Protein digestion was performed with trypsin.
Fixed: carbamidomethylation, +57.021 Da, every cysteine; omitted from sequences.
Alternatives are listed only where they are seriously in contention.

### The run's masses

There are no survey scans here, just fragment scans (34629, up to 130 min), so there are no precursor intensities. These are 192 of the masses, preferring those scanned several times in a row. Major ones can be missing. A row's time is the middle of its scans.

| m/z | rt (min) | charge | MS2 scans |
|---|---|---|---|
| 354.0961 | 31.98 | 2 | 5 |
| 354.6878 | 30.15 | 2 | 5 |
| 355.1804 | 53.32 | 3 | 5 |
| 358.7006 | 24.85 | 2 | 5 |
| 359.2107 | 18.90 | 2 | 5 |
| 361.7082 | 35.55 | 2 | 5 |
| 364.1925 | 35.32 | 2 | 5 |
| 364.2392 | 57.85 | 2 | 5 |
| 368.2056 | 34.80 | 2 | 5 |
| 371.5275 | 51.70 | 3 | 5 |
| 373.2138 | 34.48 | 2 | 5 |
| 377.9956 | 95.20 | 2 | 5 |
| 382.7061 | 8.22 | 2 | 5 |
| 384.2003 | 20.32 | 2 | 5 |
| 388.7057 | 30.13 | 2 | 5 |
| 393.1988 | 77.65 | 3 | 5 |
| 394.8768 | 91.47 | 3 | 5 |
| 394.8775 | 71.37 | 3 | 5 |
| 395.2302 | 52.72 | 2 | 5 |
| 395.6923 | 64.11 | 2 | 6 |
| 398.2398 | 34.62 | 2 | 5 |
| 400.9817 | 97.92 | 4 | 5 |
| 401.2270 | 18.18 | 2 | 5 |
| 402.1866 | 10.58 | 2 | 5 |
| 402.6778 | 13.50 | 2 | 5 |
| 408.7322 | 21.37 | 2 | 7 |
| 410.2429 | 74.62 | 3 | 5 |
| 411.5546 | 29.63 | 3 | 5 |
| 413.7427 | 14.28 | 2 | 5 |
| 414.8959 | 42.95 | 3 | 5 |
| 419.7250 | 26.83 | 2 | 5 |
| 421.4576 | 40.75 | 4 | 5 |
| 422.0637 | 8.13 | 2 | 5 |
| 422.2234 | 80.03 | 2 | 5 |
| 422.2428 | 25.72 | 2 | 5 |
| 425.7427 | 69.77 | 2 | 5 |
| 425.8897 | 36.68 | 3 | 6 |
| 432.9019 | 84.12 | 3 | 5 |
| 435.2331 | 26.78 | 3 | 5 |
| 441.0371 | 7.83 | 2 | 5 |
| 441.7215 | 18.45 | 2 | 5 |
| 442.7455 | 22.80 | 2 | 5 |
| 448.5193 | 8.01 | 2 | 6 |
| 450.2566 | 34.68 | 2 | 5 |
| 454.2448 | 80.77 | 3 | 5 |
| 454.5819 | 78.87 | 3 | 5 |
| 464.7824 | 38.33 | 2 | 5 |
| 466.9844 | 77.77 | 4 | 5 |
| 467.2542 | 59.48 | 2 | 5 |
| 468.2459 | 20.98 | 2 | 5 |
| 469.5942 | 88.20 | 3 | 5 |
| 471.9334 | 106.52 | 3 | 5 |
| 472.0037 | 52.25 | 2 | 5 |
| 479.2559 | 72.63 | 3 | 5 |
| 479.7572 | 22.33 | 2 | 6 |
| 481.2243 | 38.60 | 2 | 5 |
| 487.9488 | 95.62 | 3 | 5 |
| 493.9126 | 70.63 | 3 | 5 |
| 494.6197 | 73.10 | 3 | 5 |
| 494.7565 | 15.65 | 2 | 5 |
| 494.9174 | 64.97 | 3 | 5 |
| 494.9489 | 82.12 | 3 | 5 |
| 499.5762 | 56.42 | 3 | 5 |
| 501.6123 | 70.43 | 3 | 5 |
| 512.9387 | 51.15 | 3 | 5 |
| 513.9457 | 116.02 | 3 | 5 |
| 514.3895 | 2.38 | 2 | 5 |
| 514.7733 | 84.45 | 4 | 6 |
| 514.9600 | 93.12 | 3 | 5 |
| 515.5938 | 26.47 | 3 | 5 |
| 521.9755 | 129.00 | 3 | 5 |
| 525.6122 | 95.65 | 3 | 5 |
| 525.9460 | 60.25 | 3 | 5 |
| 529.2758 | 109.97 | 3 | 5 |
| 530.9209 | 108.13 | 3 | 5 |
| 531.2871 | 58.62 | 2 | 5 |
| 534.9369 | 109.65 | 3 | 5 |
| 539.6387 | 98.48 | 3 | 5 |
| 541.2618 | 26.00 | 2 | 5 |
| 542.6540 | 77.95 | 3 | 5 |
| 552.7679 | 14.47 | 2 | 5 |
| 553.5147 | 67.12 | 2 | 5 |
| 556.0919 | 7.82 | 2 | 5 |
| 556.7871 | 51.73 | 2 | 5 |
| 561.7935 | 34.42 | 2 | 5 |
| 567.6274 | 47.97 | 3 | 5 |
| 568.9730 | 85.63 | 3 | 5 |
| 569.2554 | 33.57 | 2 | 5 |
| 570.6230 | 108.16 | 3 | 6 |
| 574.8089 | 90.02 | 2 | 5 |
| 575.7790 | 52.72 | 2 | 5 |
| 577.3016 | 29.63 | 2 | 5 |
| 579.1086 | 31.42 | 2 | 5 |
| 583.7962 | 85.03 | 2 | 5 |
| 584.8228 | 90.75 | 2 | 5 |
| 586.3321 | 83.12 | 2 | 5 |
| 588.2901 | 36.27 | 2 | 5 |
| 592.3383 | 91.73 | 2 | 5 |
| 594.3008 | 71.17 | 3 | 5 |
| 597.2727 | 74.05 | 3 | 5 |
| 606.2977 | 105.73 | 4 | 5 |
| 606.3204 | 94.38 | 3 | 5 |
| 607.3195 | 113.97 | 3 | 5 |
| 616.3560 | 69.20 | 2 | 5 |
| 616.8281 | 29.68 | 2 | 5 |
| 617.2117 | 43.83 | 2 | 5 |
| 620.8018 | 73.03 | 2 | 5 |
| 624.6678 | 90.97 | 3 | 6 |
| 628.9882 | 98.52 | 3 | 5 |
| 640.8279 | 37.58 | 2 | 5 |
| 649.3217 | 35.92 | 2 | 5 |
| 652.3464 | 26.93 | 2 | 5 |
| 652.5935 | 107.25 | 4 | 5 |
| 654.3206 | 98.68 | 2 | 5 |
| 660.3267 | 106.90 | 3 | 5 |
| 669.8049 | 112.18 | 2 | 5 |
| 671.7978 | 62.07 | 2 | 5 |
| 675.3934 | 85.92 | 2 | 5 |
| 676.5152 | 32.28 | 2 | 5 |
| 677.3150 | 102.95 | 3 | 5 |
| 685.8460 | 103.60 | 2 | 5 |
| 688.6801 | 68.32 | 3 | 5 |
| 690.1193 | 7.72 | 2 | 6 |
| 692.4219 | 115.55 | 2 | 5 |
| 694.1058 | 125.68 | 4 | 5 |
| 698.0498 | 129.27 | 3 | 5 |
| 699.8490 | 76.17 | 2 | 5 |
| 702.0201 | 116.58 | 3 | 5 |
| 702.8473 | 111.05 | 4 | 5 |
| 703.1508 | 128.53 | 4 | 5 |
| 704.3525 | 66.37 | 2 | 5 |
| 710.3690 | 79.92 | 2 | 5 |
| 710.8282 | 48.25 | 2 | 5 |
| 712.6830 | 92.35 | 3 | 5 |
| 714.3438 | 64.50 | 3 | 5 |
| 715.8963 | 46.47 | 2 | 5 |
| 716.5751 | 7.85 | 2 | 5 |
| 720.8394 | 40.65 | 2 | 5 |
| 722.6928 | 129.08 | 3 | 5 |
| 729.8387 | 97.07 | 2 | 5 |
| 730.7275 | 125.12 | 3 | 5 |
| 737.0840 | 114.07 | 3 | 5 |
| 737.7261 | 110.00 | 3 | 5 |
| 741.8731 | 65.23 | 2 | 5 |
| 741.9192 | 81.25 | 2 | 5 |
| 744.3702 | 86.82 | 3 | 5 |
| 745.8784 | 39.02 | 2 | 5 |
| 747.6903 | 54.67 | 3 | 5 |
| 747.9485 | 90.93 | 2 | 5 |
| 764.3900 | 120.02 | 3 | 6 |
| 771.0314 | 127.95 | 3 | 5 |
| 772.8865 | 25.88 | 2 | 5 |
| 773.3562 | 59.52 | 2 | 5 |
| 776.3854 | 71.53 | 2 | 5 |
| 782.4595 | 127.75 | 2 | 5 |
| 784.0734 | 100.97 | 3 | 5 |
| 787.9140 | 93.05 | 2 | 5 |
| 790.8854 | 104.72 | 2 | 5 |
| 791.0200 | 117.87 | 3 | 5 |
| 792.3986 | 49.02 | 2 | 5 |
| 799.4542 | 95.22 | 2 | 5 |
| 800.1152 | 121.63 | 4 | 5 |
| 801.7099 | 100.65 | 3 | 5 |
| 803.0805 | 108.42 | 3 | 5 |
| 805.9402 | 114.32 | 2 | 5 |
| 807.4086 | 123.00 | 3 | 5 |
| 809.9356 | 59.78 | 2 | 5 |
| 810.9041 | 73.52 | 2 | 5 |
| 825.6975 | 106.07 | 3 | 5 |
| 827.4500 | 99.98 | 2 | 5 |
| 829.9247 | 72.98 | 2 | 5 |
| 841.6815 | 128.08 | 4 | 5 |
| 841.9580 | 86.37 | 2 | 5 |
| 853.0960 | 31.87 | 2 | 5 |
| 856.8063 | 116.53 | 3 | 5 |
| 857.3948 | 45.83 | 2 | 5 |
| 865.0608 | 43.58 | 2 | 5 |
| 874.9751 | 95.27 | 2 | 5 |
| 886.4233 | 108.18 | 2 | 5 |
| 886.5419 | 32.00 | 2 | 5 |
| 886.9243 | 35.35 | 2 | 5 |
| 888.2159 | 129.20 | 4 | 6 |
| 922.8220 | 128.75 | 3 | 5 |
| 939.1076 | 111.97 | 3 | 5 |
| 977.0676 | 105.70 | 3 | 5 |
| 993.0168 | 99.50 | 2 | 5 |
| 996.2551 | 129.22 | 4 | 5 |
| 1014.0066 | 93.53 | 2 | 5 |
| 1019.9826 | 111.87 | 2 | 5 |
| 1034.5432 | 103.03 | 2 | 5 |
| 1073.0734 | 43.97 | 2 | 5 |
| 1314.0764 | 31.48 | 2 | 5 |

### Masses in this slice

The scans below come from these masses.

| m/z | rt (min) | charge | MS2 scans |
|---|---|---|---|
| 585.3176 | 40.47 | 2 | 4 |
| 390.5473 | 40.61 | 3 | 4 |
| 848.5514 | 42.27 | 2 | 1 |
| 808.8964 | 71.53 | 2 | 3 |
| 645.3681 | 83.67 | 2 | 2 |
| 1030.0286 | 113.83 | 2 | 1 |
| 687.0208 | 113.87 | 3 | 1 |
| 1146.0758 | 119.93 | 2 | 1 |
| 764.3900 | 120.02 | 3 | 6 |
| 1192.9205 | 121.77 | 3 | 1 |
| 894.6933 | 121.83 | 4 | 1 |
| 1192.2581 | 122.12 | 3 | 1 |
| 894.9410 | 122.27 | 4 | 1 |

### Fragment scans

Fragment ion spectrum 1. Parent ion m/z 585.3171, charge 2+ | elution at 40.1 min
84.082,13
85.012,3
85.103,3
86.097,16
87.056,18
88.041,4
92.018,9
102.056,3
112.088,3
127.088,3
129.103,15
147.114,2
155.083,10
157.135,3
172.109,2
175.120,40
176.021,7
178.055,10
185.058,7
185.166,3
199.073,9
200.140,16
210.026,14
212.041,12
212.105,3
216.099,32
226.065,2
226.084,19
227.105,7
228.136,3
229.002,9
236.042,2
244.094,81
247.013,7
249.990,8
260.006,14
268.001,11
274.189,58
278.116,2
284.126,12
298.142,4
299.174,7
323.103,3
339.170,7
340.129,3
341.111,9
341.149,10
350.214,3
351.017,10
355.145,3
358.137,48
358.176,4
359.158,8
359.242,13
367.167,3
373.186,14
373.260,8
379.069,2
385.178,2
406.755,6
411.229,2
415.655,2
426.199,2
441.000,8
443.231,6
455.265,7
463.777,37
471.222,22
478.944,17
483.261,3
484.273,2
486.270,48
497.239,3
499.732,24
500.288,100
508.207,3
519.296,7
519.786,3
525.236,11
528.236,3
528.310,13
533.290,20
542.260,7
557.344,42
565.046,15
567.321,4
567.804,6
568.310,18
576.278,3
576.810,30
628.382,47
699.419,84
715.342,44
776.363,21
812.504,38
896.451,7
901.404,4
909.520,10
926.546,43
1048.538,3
Match: NENLAKPEVR [99%]
Assigned peaks: imm K-NH3 = 84.082, imm L/I = 86.097, a1 = 87.056, imm E = 102.056, imm R-NH3 = 112.088, y1 = 175.120, AK internal = 200.140, a2 = 216.099, b2-H2O = 226.084, PE internal = 227.105, NL internal = 228.136, b2 = 244.094, y2 = 274.189, NLA internal = 299.174, b3-H2O = 340.129, b3-NH3 = 341.111, y6 2+ = 350.214, b3 = 358.137, y7 2+ = 406.755, y8-NH3 2+ = 455.265, y8 2+ = 463.777, b4 = 471.222, y4-NH3 = 483.261, y4 = 500.288, y9-H2O 2+ = 519.296, y9-NH3 2+ = 519.786, b5-NH3 = 525.236, b5 = 542.260, p-NH3 2+ = 576.810, y5 = 628.382, y6 = 699.419, y7 = 812.504, b8 = 896.451, y8-NH3 = 909.520, y8 = 926.546

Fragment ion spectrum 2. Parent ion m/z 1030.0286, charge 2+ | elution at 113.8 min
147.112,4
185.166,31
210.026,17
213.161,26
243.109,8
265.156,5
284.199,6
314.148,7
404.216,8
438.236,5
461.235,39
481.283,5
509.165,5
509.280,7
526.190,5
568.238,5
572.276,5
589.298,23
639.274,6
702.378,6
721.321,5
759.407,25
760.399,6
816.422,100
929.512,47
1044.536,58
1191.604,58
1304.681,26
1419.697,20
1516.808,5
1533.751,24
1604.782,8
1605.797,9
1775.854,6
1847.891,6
Match: LVAGNANDLFDIGGLQGGAEK [99%]
Assigned peaks: y1 = 147.112, a2 = 185.166, b2 = 213.161, AGN internal = 243.109, b3 = 284.199, AGNA internal = 314.148, y4 = 404.216, b5-NH3 = 438.236, y5 = 461.235, b6-NH3 = 509.280, y6-NH3 = 572.276, y6 = 589.298, y7 = 702.378, y8 = 759.407, y9 = 816.422, y10 = 929.512, y11 = 1044.536, y12 = 1191.604, y13 = 1304.681, y14 = 1419.697, y15 = 1533.751, y16 = 1604.782, y16 iso1 = 1605.797, y18 = 1775.854

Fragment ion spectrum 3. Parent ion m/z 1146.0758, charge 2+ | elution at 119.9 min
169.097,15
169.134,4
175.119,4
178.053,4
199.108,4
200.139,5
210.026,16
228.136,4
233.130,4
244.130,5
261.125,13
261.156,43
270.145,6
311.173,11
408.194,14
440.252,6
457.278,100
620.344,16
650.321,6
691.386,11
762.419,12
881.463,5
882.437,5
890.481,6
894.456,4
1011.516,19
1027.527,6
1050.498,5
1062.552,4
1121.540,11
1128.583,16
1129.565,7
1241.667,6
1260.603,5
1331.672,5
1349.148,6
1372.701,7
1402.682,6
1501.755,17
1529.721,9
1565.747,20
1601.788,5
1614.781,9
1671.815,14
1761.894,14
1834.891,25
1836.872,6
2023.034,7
Match: APTPYFLEMLTHQAAYPVNK [99%]
Assigned peaks: b2 = 169.097, PT internal = 199.108, PY-CO internal = 233.130, y2-NH3 = 244.130, PY internal = 261.125, y2 = 261.156, b3 = 270.145, PVN internal = 311.173, PYF internal = 408.194, y4-NH3 = 440.252, y4 = 457.278, y5 = 620.344, PYFLE internal = 650.321, y6 = 691.386, y7 = 762.419, y15 2+ = 881.463, y8 = 890.481, y17 2+ = 1011.516, y9 = 1027.527, b9 = 1050.498, y10 = 1128.583, y11 = 1241.667, y12 = 1372.701, y13 = 1501.755, b13 = 1529.721, b15 = 1671.815, y15 = 1761.894, b16 = 1834.891

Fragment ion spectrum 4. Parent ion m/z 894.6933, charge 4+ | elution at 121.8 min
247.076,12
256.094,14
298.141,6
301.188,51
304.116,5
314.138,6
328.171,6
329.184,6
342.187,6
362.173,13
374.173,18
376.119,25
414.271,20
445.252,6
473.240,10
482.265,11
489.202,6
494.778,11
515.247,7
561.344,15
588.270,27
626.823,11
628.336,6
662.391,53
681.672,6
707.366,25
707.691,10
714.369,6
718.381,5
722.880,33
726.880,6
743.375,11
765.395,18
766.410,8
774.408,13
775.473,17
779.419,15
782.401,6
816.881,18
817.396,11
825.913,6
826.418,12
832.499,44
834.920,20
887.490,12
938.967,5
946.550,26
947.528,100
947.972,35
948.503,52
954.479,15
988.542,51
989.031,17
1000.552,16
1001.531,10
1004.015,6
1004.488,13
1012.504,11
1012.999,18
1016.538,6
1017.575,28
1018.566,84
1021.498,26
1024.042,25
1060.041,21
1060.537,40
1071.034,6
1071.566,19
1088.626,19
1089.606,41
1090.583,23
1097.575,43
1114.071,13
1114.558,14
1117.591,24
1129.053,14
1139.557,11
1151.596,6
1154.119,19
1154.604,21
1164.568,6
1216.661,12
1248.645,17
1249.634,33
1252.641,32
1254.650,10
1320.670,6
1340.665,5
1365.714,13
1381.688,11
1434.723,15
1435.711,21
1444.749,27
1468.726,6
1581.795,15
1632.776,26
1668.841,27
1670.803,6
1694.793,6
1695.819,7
Match: LSGADAIHPGYGLLSESPEFVDACAAN[Deamidated]GITFIGPK [90%]
Assigned peaks: y3 = 301.188, SES internal = 304.116, ESP internal = 314.138, b4 = 329.184, FVD internal = 362.173, PEF internal = 374.173, y4 = 414.271, PEFV internal = 473.240, b6 = 515.247, y5 = 561.344, PEFVD internal = 588.270, b13 2+ = 626.823, b7 = 628.336, y6 = 662.391, b15 2+ = 726.880, b8 = 765.395, y7 = 775.473, b16-H2O 2+ = 782.401, b17-H2O 2+ = 825.913, b17-H2O 2+ iso1 = 826.418, y8 = 832.499, b17 2+ = 834.920, b19-H2O 2+ = 938.967, y9 = 947.528, b19 2+ = 947.972, y18 2+ = 954.479, y10-H2O = 1000.552, y10-NH3 = 1001.531, b20-H2O 2+ = 1012.504, b20-H2O 2+ iso1 = 1012.999, y10 = 1018.566, b20 2+ = 1021.498, b21 2+ = 1071.034, y11 = 1089.606, b12 = 1139.557, y12 = 1249.634, b13 = 1252.641, y13 = 1320.670, b14 = 1365.714, b15-H2O = 1434.723, y14 = 1435.711, b16 = 1581.795, b17 = 1668.841

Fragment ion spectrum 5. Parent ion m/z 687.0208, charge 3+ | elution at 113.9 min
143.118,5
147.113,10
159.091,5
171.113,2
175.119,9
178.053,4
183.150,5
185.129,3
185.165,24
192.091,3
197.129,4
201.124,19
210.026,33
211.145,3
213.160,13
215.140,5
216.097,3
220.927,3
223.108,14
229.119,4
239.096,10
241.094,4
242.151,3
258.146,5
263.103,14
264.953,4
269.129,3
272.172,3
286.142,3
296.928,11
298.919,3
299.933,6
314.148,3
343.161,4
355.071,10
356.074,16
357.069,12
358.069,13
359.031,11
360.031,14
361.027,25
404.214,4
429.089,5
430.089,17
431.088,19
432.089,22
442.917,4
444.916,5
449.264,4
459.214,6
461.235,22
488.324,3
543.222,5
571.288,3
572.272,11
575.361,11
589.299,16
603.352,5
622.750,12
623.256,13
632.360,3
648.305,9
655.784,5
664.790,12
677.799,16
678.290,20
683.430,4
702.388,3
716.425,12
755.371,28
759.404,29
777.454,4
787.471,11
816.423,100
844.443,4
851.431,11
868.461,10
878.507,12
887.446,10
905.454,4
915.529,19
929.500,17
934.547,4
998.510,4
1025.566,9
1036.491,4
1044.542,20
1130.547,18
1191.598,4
The same neutral mass as scan 2, in a different charge state and at about the same time. Recurring here: scan 2's y5, y6, y7, y8, y9, y10, y11 and y12.
Match: LVAGNANDLFDIGGLQGGAEK [99%]
Assigned peaks: y1 = 147.113, a2 = 185.165, b2 = 213.160, y2-H2O = 258.146, y6-H2O 2+ = 286.142, AGNA internal = 314.148, NDL internal = 343.161, y4 = 404.214, y5 = 461.235, y6-H2O = 571.288, y6-NH3 = 572.272, y6 = 589.299, y7 = 702.388, b8 = 755.371, y8 = 759.404, y9 = 816.423, b9-NH3 = 851.431, b9 = 868.461, y10 = 929.500, b10-NH3 = 998.510, y11 = 1044.542, b11 = 1130.547, y12 = 1191.598

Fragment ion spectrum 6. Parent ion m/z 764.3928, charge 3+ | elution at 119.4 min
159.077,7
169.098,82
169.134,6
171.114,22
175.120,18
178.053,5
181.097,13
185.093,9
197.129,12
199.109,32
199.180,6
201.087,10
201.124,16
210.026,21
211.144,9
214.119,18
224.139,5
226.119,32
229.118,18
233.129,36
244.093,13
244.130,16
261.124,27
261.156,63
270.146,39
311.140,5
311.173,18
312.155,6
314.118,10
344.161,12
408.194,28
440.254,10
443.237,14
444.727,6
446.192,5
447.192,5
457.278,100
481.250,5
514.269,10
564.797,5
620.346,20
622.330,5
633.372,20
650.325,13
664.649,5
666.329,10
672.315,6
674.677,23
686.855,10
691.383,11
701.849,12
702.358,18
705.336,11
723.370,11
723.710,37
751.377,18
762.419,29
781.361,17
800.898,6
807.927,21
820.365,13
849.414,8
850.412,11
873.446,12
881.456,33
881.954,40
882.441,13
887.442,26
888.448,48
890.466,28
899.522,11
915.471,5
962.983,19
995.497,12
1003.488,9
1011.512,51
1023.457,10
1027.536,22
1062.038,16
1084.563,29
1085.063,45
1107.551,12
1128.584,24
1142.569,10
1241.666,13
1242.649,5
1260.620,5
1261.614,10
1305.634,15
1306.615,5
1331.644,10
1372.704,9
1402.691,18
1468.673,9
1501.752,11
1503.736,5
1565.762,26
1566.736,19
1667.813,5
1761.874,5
Same neutral mass as scan 3, in a different charge state. Recurring here: scan 3's y8, y9, y10, y11, y12, y13, y15 2+ and y17 2+.
Match: APTPYFLEMLTHQAAYPVNK [99%]
Assigned peaks: b2 = 169.098, y2-NH3 = 244.130, y2 = 261.156, b3 = 270.146, PVN internal = 311.173, PYF internal = 408.194, y4-NH3 = 440.254, y4 = 457.278, y9 2+ = 514.269, y10 2+ = 564.797, y5 = 620.346, PYFLE internal = 650.325, y17 3+ = 674.677, y12 2+ = 686.855, y6 = 691.383, y13 2+ = 751.377, y7 = 762.419, PYFLEM internal = 781.361, b14 2+ = 800.898, y14 2+ = 807.927, y8-NH3 = 873.446, y15 2+ = 881.456, y15 2+ iso1 = 881.954, y8 = 890.466, y16 2+ = 962.983, y17 2+ = 1011.512, y9 = 1027.536, y18 2+ = 1062.038, y10 = 1128.584, y11 = 1241.666, y12 = 1372.704, y13 = 1501.752

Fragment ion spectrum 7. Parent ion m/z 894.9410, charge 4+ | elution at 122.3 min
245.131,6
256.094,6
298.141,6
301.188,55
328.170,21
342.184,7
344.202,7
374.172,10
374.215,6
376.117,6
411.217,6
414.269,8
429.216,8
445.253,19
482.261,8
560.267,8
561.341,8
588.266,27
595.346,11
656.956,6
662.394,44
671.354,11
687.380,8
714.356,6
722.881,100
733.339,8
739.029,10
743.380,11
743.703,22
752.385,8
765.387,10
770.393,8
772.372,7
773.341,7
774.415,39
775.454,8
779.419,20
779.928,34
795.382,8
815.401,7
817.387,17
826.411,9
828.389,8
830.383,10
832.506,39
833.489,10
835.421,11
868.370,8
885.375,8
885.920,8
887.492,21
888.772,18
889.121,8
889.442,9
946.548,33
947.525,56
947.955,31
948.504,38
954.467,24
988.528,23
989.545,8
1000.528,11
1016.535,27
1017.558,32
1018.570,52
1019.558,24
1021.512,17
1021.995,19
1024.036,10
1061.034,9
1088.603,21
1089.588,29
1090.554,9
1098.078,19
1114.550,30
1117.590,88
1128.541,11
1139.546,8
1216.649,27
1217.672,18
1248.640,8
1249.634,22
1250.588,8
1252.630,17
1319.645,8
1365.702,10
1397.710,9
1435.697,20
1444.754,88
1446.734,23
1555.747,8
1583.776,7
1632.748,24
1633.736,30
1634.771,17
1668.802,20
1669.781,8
Match: LSGADAIHPGYGLLSESPEFVDACAAN[Deamidated]GITFIGPK picked at isotope +1 [90%]
Assigned peaks: y3 = 301.188, PEF internal = 374.172, y4 = 414.269, y5 = 561.341, PEFVD internal = 588.266, y6 = 662.394, b8 = 765.387, y8 = 832.506, y9 = 947.525, b19 2+ = 947.955, y18 2+ = 954.467, y10-H2O = 1000.528, y10 = 1018.570, b20 2+ = 1021.512, y11 = 1089.588, b22 2+ = 1128.541, b12 = 1139.546, y12 = 1249.634, b13 = 1252.630, b14 = 1365.702, y14 = 1435.697, b17 = 1668.802

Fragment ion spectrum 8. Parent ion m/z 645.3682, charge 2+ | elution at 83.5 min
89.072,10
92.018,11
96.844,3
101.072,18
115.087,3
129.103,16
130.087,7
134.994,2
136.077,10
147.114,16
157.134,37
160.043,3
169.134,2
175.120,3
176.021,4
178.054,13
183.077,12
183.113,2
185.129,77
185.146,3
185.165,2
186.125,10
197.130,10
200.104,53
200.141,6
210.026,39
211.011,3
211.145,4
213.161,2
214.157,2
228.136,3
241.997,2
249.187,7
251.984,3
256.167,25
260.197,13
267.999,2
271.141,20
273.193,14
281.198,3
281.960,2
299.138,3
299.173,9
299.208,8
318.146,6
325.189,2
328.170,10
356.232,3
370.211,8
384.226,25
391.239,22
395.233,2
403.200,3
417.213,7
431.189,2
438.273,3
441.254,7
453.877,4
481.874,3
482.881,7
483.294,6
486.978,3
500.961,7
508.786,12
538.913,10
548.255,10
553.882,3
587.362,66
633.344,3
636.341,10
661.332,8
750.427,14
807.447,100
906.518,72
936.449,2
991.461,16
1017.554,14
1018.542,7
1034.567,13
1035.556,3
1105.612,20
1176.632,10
Match: LAAQVGYPVMLK [99%]
Assigned peaks: imm Q = 101.072, y1-H2O = 129.103, y1-NH3 = 130.087, imm Y = 136.077, y1 = 147.114, a2 = 157.134, PV-CO internal = 169.134, b2 = 185.129, PV internal = 197.130, AQ internal = 200.104, QV-CO internal = 200.141, QV internal = 228.136, b3 = 256.167, y2 = 260.197, AAQ internal = 271.141, AQV internal = 299.173, GYP internal = 318.146, PVM internal = 328.170, a4 = 356.232, AAQV internal = 370.211, b4 = 384.226, y3 = 391.239, VGYP internal = 417.213, PVML internal = 441.254, b5 = 483.294, y5 = 587.362, y6 = 750.427, y7 = 807.447, y8 = 906.518, y9-NH3 = 1017.554, y9 = 1034.567, y10 = 1105.612

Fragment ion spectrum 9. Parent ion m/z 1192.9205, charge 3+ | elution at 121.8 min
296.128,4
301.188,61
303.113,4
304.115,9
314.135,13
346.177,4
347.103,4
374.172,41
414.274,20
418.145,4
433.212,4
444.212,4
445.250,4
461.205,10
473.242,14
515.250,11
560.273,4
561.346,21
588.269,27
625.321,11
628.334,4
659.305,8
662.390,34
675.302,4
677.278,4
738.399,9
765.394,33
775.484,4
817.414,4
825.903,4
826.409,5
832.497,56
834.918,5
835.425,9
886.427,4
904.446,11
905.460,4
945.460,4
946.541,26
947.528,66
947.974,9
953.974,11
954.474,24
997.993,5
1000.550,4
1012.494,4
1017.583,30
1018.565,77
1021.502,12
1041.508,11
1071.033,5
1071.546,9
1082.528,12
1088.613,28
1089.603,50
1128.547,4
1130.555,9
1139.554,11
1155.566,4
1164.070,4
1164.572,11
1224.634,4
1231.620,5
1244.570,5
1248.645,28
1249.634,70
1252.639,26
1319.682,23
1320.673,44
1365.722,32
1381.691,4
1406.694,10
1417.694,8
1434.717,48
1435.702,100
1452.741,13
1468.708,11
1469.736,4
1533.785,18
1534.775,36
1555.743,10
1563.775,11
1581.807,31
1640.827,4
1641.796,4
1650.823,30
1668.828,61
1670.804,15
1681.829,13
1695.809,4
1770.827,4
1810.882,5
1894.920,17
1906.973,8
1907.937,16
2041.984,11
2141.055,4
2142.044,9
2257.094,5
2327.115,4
Match: LSGADAIHPGYGLLSESPEFVDACAAN[Deamidated]GITFIGPK picked at isotope +1 [90%]
Assigned peaks: ESP-H2O internal = 296.128, y3 = 301.188, ACA internal = 303.113, SES internal = 304.115, ESP internal = 314.135, DAC internal = 347.103, PEF internal = 374.172, y4 = 414.274, DACA internal = 418.145, FVDA internal = 433.212, b5 = 444.212, SPEF internal = 461.205, PEFV internal = 473.242, b6 = 515.250, y5 = 561.346, PEFVD internal = 588.269, y12 2+ = 625.321, b7 = 628.334, PEFVDA internal = 659.305, y6 = 662.390, b8 = 765.394, y7 = 775.484, b17-H2O 2+ = 825.903, b17-H2O 2+ iso1 = 826.409, y8 = 832.497, b17 2+ = 834.918, b17 2+ iso1 = 835.425, y18-H2O 2+ = 945.460, y9 = 947.528, b19 2+ = 947.974, y18 2+ = 954.474, y19 2+ = 997.993, y10-H2O = 1000.550, b20-H2O 2+ = 1012.494, y10 = 1018.565, b20 2+ = 1021.502, b21 2+ = 1071.033, b11 = 1082.528, y11 = 1089.603, b22 2+ = 1128.547, b12 = 1139.554, b23 2+ = 1164.070, b23 2+ iso1 = 1164.572, y12-H2O = 1231.620, y12 = 1249.634, b13 = 1252.639, y13 = 1320.673, b14 = 1365.722, y14-H2O = 1417.694, y14 = 1435.702, b15 = 1452.741, y15 = 1534.775, b16-H2O = 1563.775, b16 = 1581.807, b17-H2O = 1650.823, b17 = 1668.828, y16 = 1681.829, y17 = 1810.882, b19 = 1894.920, y18 = 1907.937, b20 = 2041.984, b21 = 2141.055, b21 iso1 = 2142.044, b23 = 2327.115

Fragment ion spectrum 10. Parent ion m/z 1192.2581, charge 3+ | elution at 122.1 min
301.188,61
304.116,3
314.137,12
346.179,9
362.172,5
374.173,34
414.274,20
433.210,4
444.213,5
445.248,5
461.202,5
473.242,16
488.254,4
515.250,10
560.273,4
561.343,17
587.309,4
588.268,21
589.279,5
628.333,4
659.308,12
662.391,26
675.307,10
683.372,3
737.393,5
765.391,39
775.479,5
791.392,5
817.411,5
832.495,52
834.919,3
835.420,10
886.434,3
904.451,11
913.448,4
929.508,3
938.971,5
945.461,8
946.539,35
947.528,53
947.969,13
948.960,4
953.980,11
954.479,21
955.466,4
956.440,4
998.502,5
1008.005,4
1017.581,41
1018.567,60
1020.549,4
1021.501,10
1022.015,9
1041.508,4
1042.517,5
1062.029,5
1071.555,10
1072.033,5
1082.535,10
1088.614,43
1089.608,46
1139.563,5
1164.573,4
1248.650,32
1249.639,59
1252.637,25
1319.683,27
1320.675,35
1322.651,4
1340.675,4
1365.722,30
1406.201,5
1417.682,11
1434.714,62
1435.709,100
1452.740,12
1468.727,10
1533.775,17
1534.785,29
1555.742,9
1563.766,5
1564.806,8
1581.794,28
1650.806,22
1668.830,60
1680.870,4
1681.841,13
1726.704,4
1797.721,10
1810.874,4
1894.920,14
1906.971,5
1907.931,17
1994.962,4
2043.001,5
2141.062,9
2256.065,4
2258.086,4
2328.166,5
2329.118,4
Against scan 4, the neutral mass is about 0.99 Da lighter. Shared peaks include scan 4's b19 2+, b20 2+, y3, y4, y5, y6, y7 and y8. Shifted by that mass: scan 4's y9 to 946.539, y10 to 1017.581, y11 to 1088.614, y12 to 1248.650, y13 to 1319.683.
Match: LSGADAIHPGYGLLSESPEFVDACAANGITFIGPK [99%]
Assigned peaks: y3 = 301.188, SES internal = 304.116, ESP internal = 314.137, FVD internal = 362.172, PEF internal = 374.173, y4 = 414.274, FVDA internal = 433.210, b5 = 444.213, SPEF internal = 461.202, PEFV internal = 473.242, PGYGL internal = 488.254, b6 = 515.250, y5 = 561.343, PEFVD internal = 588.268, b7 = 628.333, PEFVDA internal = 659.308, y6 = 662.391, b14 2+ = 683.372, a8 = 737.393, b8 = 765.391, y7 = 775.479, b16 2+ = 791.392, y8 = 832.495, b17 2+ = 834.919, y9-NH3 = 929.508, b19-H2O 2+ = 938.971, y18-NH3 2+ = 945.461, y9 = 946.539, b19 2+ = 947.969, y18 2+ = 953.980, y18 2+ iso1 = 954.479, y10 = 1017.581, b20 2+ = 1021.501, y20 2+ = 1062.029, b11 = 1082.535, y11 = 1088.614, y11 iso1 = 1089.608, b12 = 1139.563, y12 = 1248.650, b13 = 1252.637, y13 = 1319.683, b14 = 1365.722, y14-NH3 = 1417.682, y14 = 1434.714, y14 iso1 = 1435.709, b15 = 1452.740, y15 = 1533.775, y15 iso1 = 1534.785, b16-H2O = 1563.766, b16 = 1581.794, b17-H2O = 1650.806, b17 = 1668.830, y16 = 1680.870, b19 = 1894.920, y18 = 1906.971, b21 = 2141.062, b22 = 2256.065

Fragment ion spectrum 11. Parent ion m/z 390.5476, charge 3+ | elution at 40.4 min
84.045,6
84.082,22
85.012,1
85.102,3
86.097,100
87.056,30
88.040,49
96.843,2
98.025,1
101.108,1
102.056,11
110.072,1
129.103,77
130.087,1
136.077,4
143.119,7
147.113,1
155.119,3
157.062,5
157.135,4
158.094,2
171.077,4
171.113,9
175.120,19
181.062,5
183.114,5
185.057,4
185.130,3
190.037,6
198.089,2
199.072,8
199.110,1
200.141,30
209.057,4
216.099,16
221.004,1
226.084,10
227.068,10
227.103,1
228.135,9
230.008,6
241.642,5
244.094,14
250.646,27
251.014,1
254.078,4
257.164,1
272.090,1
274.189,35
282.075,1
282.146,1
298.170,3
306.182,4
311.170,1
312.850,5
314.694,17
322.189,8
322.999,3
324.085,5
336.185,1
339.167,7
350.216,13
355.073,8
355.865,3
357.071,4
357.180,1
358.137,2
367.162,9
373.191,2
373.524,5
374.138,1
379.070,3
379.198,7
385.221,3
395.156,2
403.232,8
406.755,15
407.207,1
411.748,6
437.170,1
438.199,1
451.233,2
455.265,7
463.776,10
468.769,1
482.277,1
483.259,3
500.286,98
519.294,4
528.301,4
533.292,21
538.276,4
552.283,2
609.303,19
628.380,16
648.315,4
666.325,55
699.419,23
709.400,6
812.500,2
The same neutral mass as scan 1, at another charge and at about the same time. The peaks in common include that scan's y2, y4, y5, y6, y6 2+, y7, y7 2+ and y8 2+.
Match: NENLAKPEVR [99%]
Assigned peaks: imm E-H2O = 84.045, imm K-NH3 = 84.082, imm L/I = 86.097, a1 = 87.056, imm K = 101.108, imm E = 102.056, LA-CO internal = 157.135, y1-NH3 = 158.094, y1 = 175.120, LA internal = 185.130, PE-CO internal = 199.110, AK internal = 200.141, a2 = 216.099, b2-H2O = 226.084, b2-NH3 = 227.068, PE internal = 227.103, NL internal = 228.135, y4-H2O 2+ = 241.642, b2 = 244.094, y4 2+ = 250.646, y2-NH3 = 257.164, y2 = 274.189, y5-NH3 2+ = 306.182, y5 2+ = 314.694, ENL-H2O internal = 339.167, y6 2+ = 350.216, ENL internal = 357.180, b3 = 358.137, y3-H2O = 385.221, y3 = 403.232, y7 2+ = 406.755, y8-NH3 2+ = 455.265, y8 2+ = 463.776, y4-H2O = 482.277, y4-NH3 = 483.259, y4 = 500.286, y9-H2O 2+ = 519.294, y9 2+ = 528.301, y5 = 628.380, y6 = 699.419, y7 = 812.500

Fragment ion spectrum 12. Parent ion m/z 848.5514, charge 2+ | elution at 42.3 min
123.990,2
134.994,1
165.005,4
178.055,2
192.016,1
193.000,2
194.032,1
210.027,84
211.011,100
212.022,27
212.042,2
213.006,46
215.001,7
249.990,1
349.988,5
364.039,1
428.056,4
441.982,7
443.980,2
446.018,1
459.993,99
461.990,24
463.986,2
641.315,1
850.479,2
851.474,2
Match: not identified

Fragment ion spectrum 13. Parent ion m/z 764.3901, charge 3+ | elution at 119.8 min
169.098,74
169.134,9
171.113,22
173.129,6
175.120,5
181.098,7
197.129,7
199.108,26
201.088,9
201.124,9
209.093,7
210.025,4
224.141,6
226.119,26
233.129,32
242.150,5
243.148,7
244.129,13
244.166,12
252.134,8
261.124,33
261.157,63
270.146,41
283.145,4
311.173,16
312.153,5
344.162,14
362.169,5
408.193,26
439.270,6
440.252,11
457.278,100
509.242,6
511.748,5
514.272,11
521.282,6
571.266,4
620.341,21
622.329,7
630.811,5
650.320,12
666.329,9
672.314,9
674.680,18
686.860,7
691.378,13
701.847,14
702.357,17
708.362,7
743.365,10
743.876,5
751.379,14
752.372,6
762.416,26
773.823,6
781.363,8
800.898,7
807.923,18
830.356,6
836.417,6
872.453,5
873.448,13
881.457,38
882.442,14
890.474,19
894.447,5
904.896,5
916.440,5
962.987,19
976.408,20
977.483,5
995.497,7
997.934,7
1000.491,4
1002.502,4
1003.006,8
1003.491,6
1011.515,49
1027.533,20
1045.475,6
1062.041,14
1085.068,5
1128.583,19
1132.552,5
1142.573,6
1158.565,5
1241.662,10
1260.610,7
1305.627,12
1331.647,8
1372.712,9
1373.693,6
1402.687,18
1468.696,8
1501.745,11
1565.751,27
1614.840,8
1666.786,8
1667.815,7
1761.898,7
Same precursor as scan 6 and at about the same time. Recurring here: scan 6's y13, y13 2+, y14 2+, y15 2+, y16 2+, y17 2+, y17 3+ and y18 2+.
Match: APTPYFLEMLTHQAAYPVNK [99%]
Assigned peaks: b2 = 169.098, PV-CO internal = 169.134, PT-CO internal = 171.113, PT-H2O internal = 181.098, PV internal = 197.129, PT internal = 199.108, PY-CO internal = 233.129, a3 = 242.150, y2-H2O = 243.148, y2-NH3 = 244.129, b3-H2O = 252.134, PY internal = 261.124, y2 = 261.157, b3 = 270.146, PVN internal = 311.173, TPY-H2O internal = 344.162, TPY internal = 362.169, PYF internal = 408.193, y4-H2O = 439.270, y4-NH3 = 440.252, y4 = 457.278, TPYF internal = 509.242, y9 2+ = 514.272, y5 = 620.341, PYFLE internal = 650.320, y17 3+ = 674.680, y12 2+ = 686.860, y6 = 691.378, y18 3+ = 708.362, y13 2+ = 751.379, y7 = 762.416, PYFLEM internal = 781.363, b14 2+ = 800.898, y14 2+ = 807.923, b15 2+ = 836.417, y15-H2O 2+ = 872.453, y8-NH3 = 873.448, y15 2+ = 881.457, y8 = 890.474, y16 2+ = 962.987, y17-H2O 2+ = 1002.502, y17-NH3 2+ = 1003.006, y17 2+ = 1011.515, y9 = 1027.533, y18 2+ = 1062.041, y10 = 1128.583, y11 = 1241.662, y12 = 1372.712, y13 = 1501.745, y14 = 1614.840, y15 = 1761.898

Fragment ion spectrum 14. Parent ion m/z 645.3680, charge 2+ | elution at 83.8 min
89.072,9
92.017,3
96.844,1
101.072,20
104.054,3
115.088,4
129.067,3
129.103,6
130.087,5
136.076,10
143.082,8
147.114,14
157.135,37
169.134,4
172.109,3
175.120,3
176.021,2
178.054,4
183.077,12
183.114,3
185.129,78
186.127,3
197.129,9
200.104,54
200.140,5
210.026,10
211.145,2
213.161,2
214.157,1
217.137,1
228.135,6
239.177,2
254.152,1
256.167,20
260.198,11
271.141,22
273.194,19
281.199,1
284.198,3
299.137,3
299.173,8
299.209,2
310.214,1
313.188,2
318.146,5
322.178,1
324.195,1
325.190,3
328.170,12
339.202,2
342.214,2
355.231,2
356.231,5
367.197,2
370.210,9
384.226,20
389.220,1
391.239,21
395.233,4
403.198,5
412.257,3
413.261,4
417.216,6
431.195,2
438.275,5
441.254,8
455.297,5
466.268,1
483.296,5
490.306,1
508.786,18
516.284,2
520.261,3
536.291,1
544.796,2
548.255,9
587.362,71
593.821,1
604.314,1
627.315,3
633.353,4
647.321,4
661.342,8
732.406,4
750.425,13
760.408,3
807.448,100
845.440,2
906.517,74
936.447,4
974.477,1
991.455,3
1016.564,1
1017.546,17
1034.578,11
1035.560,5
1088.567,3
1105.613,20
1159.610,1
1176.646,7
Same precursor as scan 8 and at about the same time. Recurring here: scan 8's y2, y3, y5, y6, y7, y8, y9 and y10.
Match: LAAQVGYPVMLK [99%]
Assigned peaks: imm Q = 101.072, imm M = 104.054, AA-CO internal = 115.088, y1-H2O = 129.103, y1-NH3 = 130.087, imm Y = 136.076, AA internal = 143.082, y1 = 147.114, a2 = 157.135, PV-CO internal = 169.134, AQ-CO internal = 172.109, b2 = 185.129, PV internal = 197.129, AQ internal = 200.104, QV-CO internal = 200.140, QV internal = 228.135, b3 = 256.167, y2 = 260.198, AAQ internal = 271.141, AQV internal = 299.173, GYP internal = 318.146, PVM internal = 328.170, a4 = 356.231, b4-NH3 = 367.197, AAQV internal = 370.210, b4 = 384.226, y3 = 391.239, VGYP internal = 417.216, PVML internal = 441.254, a5 = 455.297, b5-NH3 = 466.268, b5 = 483.296, y4 = 490.306, y10-NH3 2+ = 544.796, y5 = 587.362, y6 = 750.425, y7 = 807.448, y8 = 906.517, y9-NH3 = 1017.546, y9 = 1034.578, y10 = 1105.613, y11 = 1176.646

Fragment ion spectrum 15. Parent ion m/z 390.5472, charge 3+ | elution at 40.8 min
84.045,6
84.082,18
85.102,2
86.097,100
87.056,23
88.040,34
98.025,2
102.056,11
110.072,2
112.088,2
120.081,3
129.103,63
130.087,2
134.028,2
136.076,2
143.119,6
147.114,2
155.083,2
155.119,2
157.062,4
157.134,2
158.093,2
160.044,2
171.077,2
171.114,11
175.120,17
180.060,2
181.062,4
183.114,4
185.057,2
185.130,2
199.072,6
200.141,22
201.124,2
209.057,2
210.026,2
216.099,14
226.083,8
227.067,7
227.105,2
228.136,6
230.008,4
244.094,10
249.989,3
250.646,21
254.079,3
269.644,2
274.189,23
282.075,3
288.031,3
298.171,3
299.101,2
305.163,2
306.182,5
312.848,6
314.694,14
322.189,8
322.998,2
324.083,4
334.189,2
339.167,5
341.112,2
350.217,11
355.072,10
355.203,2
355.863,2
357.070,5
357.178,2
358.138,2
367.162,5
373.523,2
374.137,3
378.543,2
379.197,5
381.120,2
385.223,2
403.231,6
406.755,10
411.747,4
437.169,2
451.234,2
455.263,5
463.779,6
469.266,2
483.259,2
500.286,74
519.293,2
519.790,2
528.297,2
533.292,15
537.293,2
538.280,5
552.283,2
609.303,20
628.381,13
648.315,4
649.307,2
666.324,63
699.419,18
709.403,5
The same neutral mass as scan 1, in a different charge state. The peaks in common include that scan's y1, y2, y4, y5, y6, y6 2+, y7 2+ and y8 2+.
Match: NENLAKPEVR [99%]
Assigned peaks: imm E-H2O = 84.045, imm K-NH3 = 84.082, imm L/I = 86.097, a1 = 87.056, imm E = 102.056, imm R-NH3 = 112.088, LA-CO internal = 157.134, y1-NH3 = 158.093, y1 = 175.120, LA internal = 185.130, AK internal = 200.141, a2 = 216.099, b2-H2O = 226.083, b2-NH3 = 227.067, PE internal = 227.105, NL internal = 228.136, b2 = 244.094, y4 2+ = 250.646, y2 = 274.189, y5-NH3 2+ = 306.182, y5 2+ = 314.694, ENL-H2O internal = 339.167, b3-NH3 = 341.112, y6 2+ = 350.217, ENL internal = 357.178, b3 = 358.138, y3-H2O = 385.223, y3 = 403.231, y7 2+ = 406.755, y8-NH3 2+ = 455.263, y8 2+ = 463.779, y4-NH3 = 483.259, y4 = 500.286, y9-H2O 2+ = 519.293, y9-NH3 2+ = 519.790, y9 2+ = 528.297, y5 = 628.381, y6 = 699.419

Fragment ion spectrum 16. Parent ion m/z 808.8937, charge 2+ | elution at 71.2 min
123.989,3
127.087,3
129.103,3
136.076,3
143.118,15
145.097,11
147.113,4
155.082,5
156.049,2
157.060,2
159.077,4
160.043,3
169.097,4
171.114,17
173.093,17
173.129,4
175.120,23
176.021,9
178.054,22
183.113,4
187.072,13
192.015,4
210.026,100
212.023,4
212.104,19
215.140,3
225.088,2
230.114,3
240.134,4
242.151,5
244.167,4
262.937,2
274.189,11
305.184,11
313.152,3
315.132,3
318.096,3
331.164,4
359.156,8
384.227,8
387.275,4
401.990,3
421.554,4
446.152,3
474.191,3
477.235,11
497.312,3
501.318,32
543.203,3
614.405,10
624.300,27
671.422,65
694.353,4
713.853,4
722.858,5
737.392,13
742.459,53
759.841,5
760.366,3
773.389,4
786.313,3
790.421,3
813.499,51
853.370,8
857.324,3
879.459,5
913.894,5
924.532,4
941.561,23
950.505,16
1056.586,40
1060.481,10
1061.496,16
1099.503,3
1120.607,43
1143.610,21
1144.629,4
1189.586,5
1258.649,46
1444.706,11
Match: unidentified

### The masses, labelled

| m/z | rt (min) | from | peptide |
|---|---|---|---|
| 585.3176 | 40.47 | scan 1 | NENLAKPEVR |
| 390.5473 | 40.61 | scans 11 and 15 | NENLAKPEVR |
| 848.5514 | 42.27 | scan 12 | unlabelled |
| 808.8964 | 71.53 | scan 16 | unlabelled |
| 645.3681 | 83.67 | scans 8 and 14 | LAAQVGYPVMLK |
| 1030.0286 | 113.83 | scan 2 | LVAGNANDLFDIGGLQGGAEK |
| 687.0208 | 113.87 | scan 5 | LVAGNANDLFDIGGLQGGAEK |
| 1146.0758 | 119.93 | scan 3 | APTPYFLEMLTHQAAYPVNK |
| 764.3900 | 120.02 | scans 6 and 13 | APTPYFLEMLTHQAAYPVNK |
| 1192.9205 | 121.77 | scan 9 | LSGADAIHPGYGLLSESPEFVDACAAN[Deamidated]GITFIGPK picked at isotope +1 |
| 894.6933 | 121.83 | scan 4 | LSGADAIHPGYGLLSESPEFVDACAAN[Deamidated]GITFIGPK |
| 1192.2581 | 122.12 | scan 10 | LSGADAIHPGYGLLSESPEFVDACAANGITFIGPK |
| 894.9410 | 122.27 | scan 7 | LSGADAIHPGYGLLSESPEFVDACAAN[Deamidated]GITFIGPK picked at isotope +1 |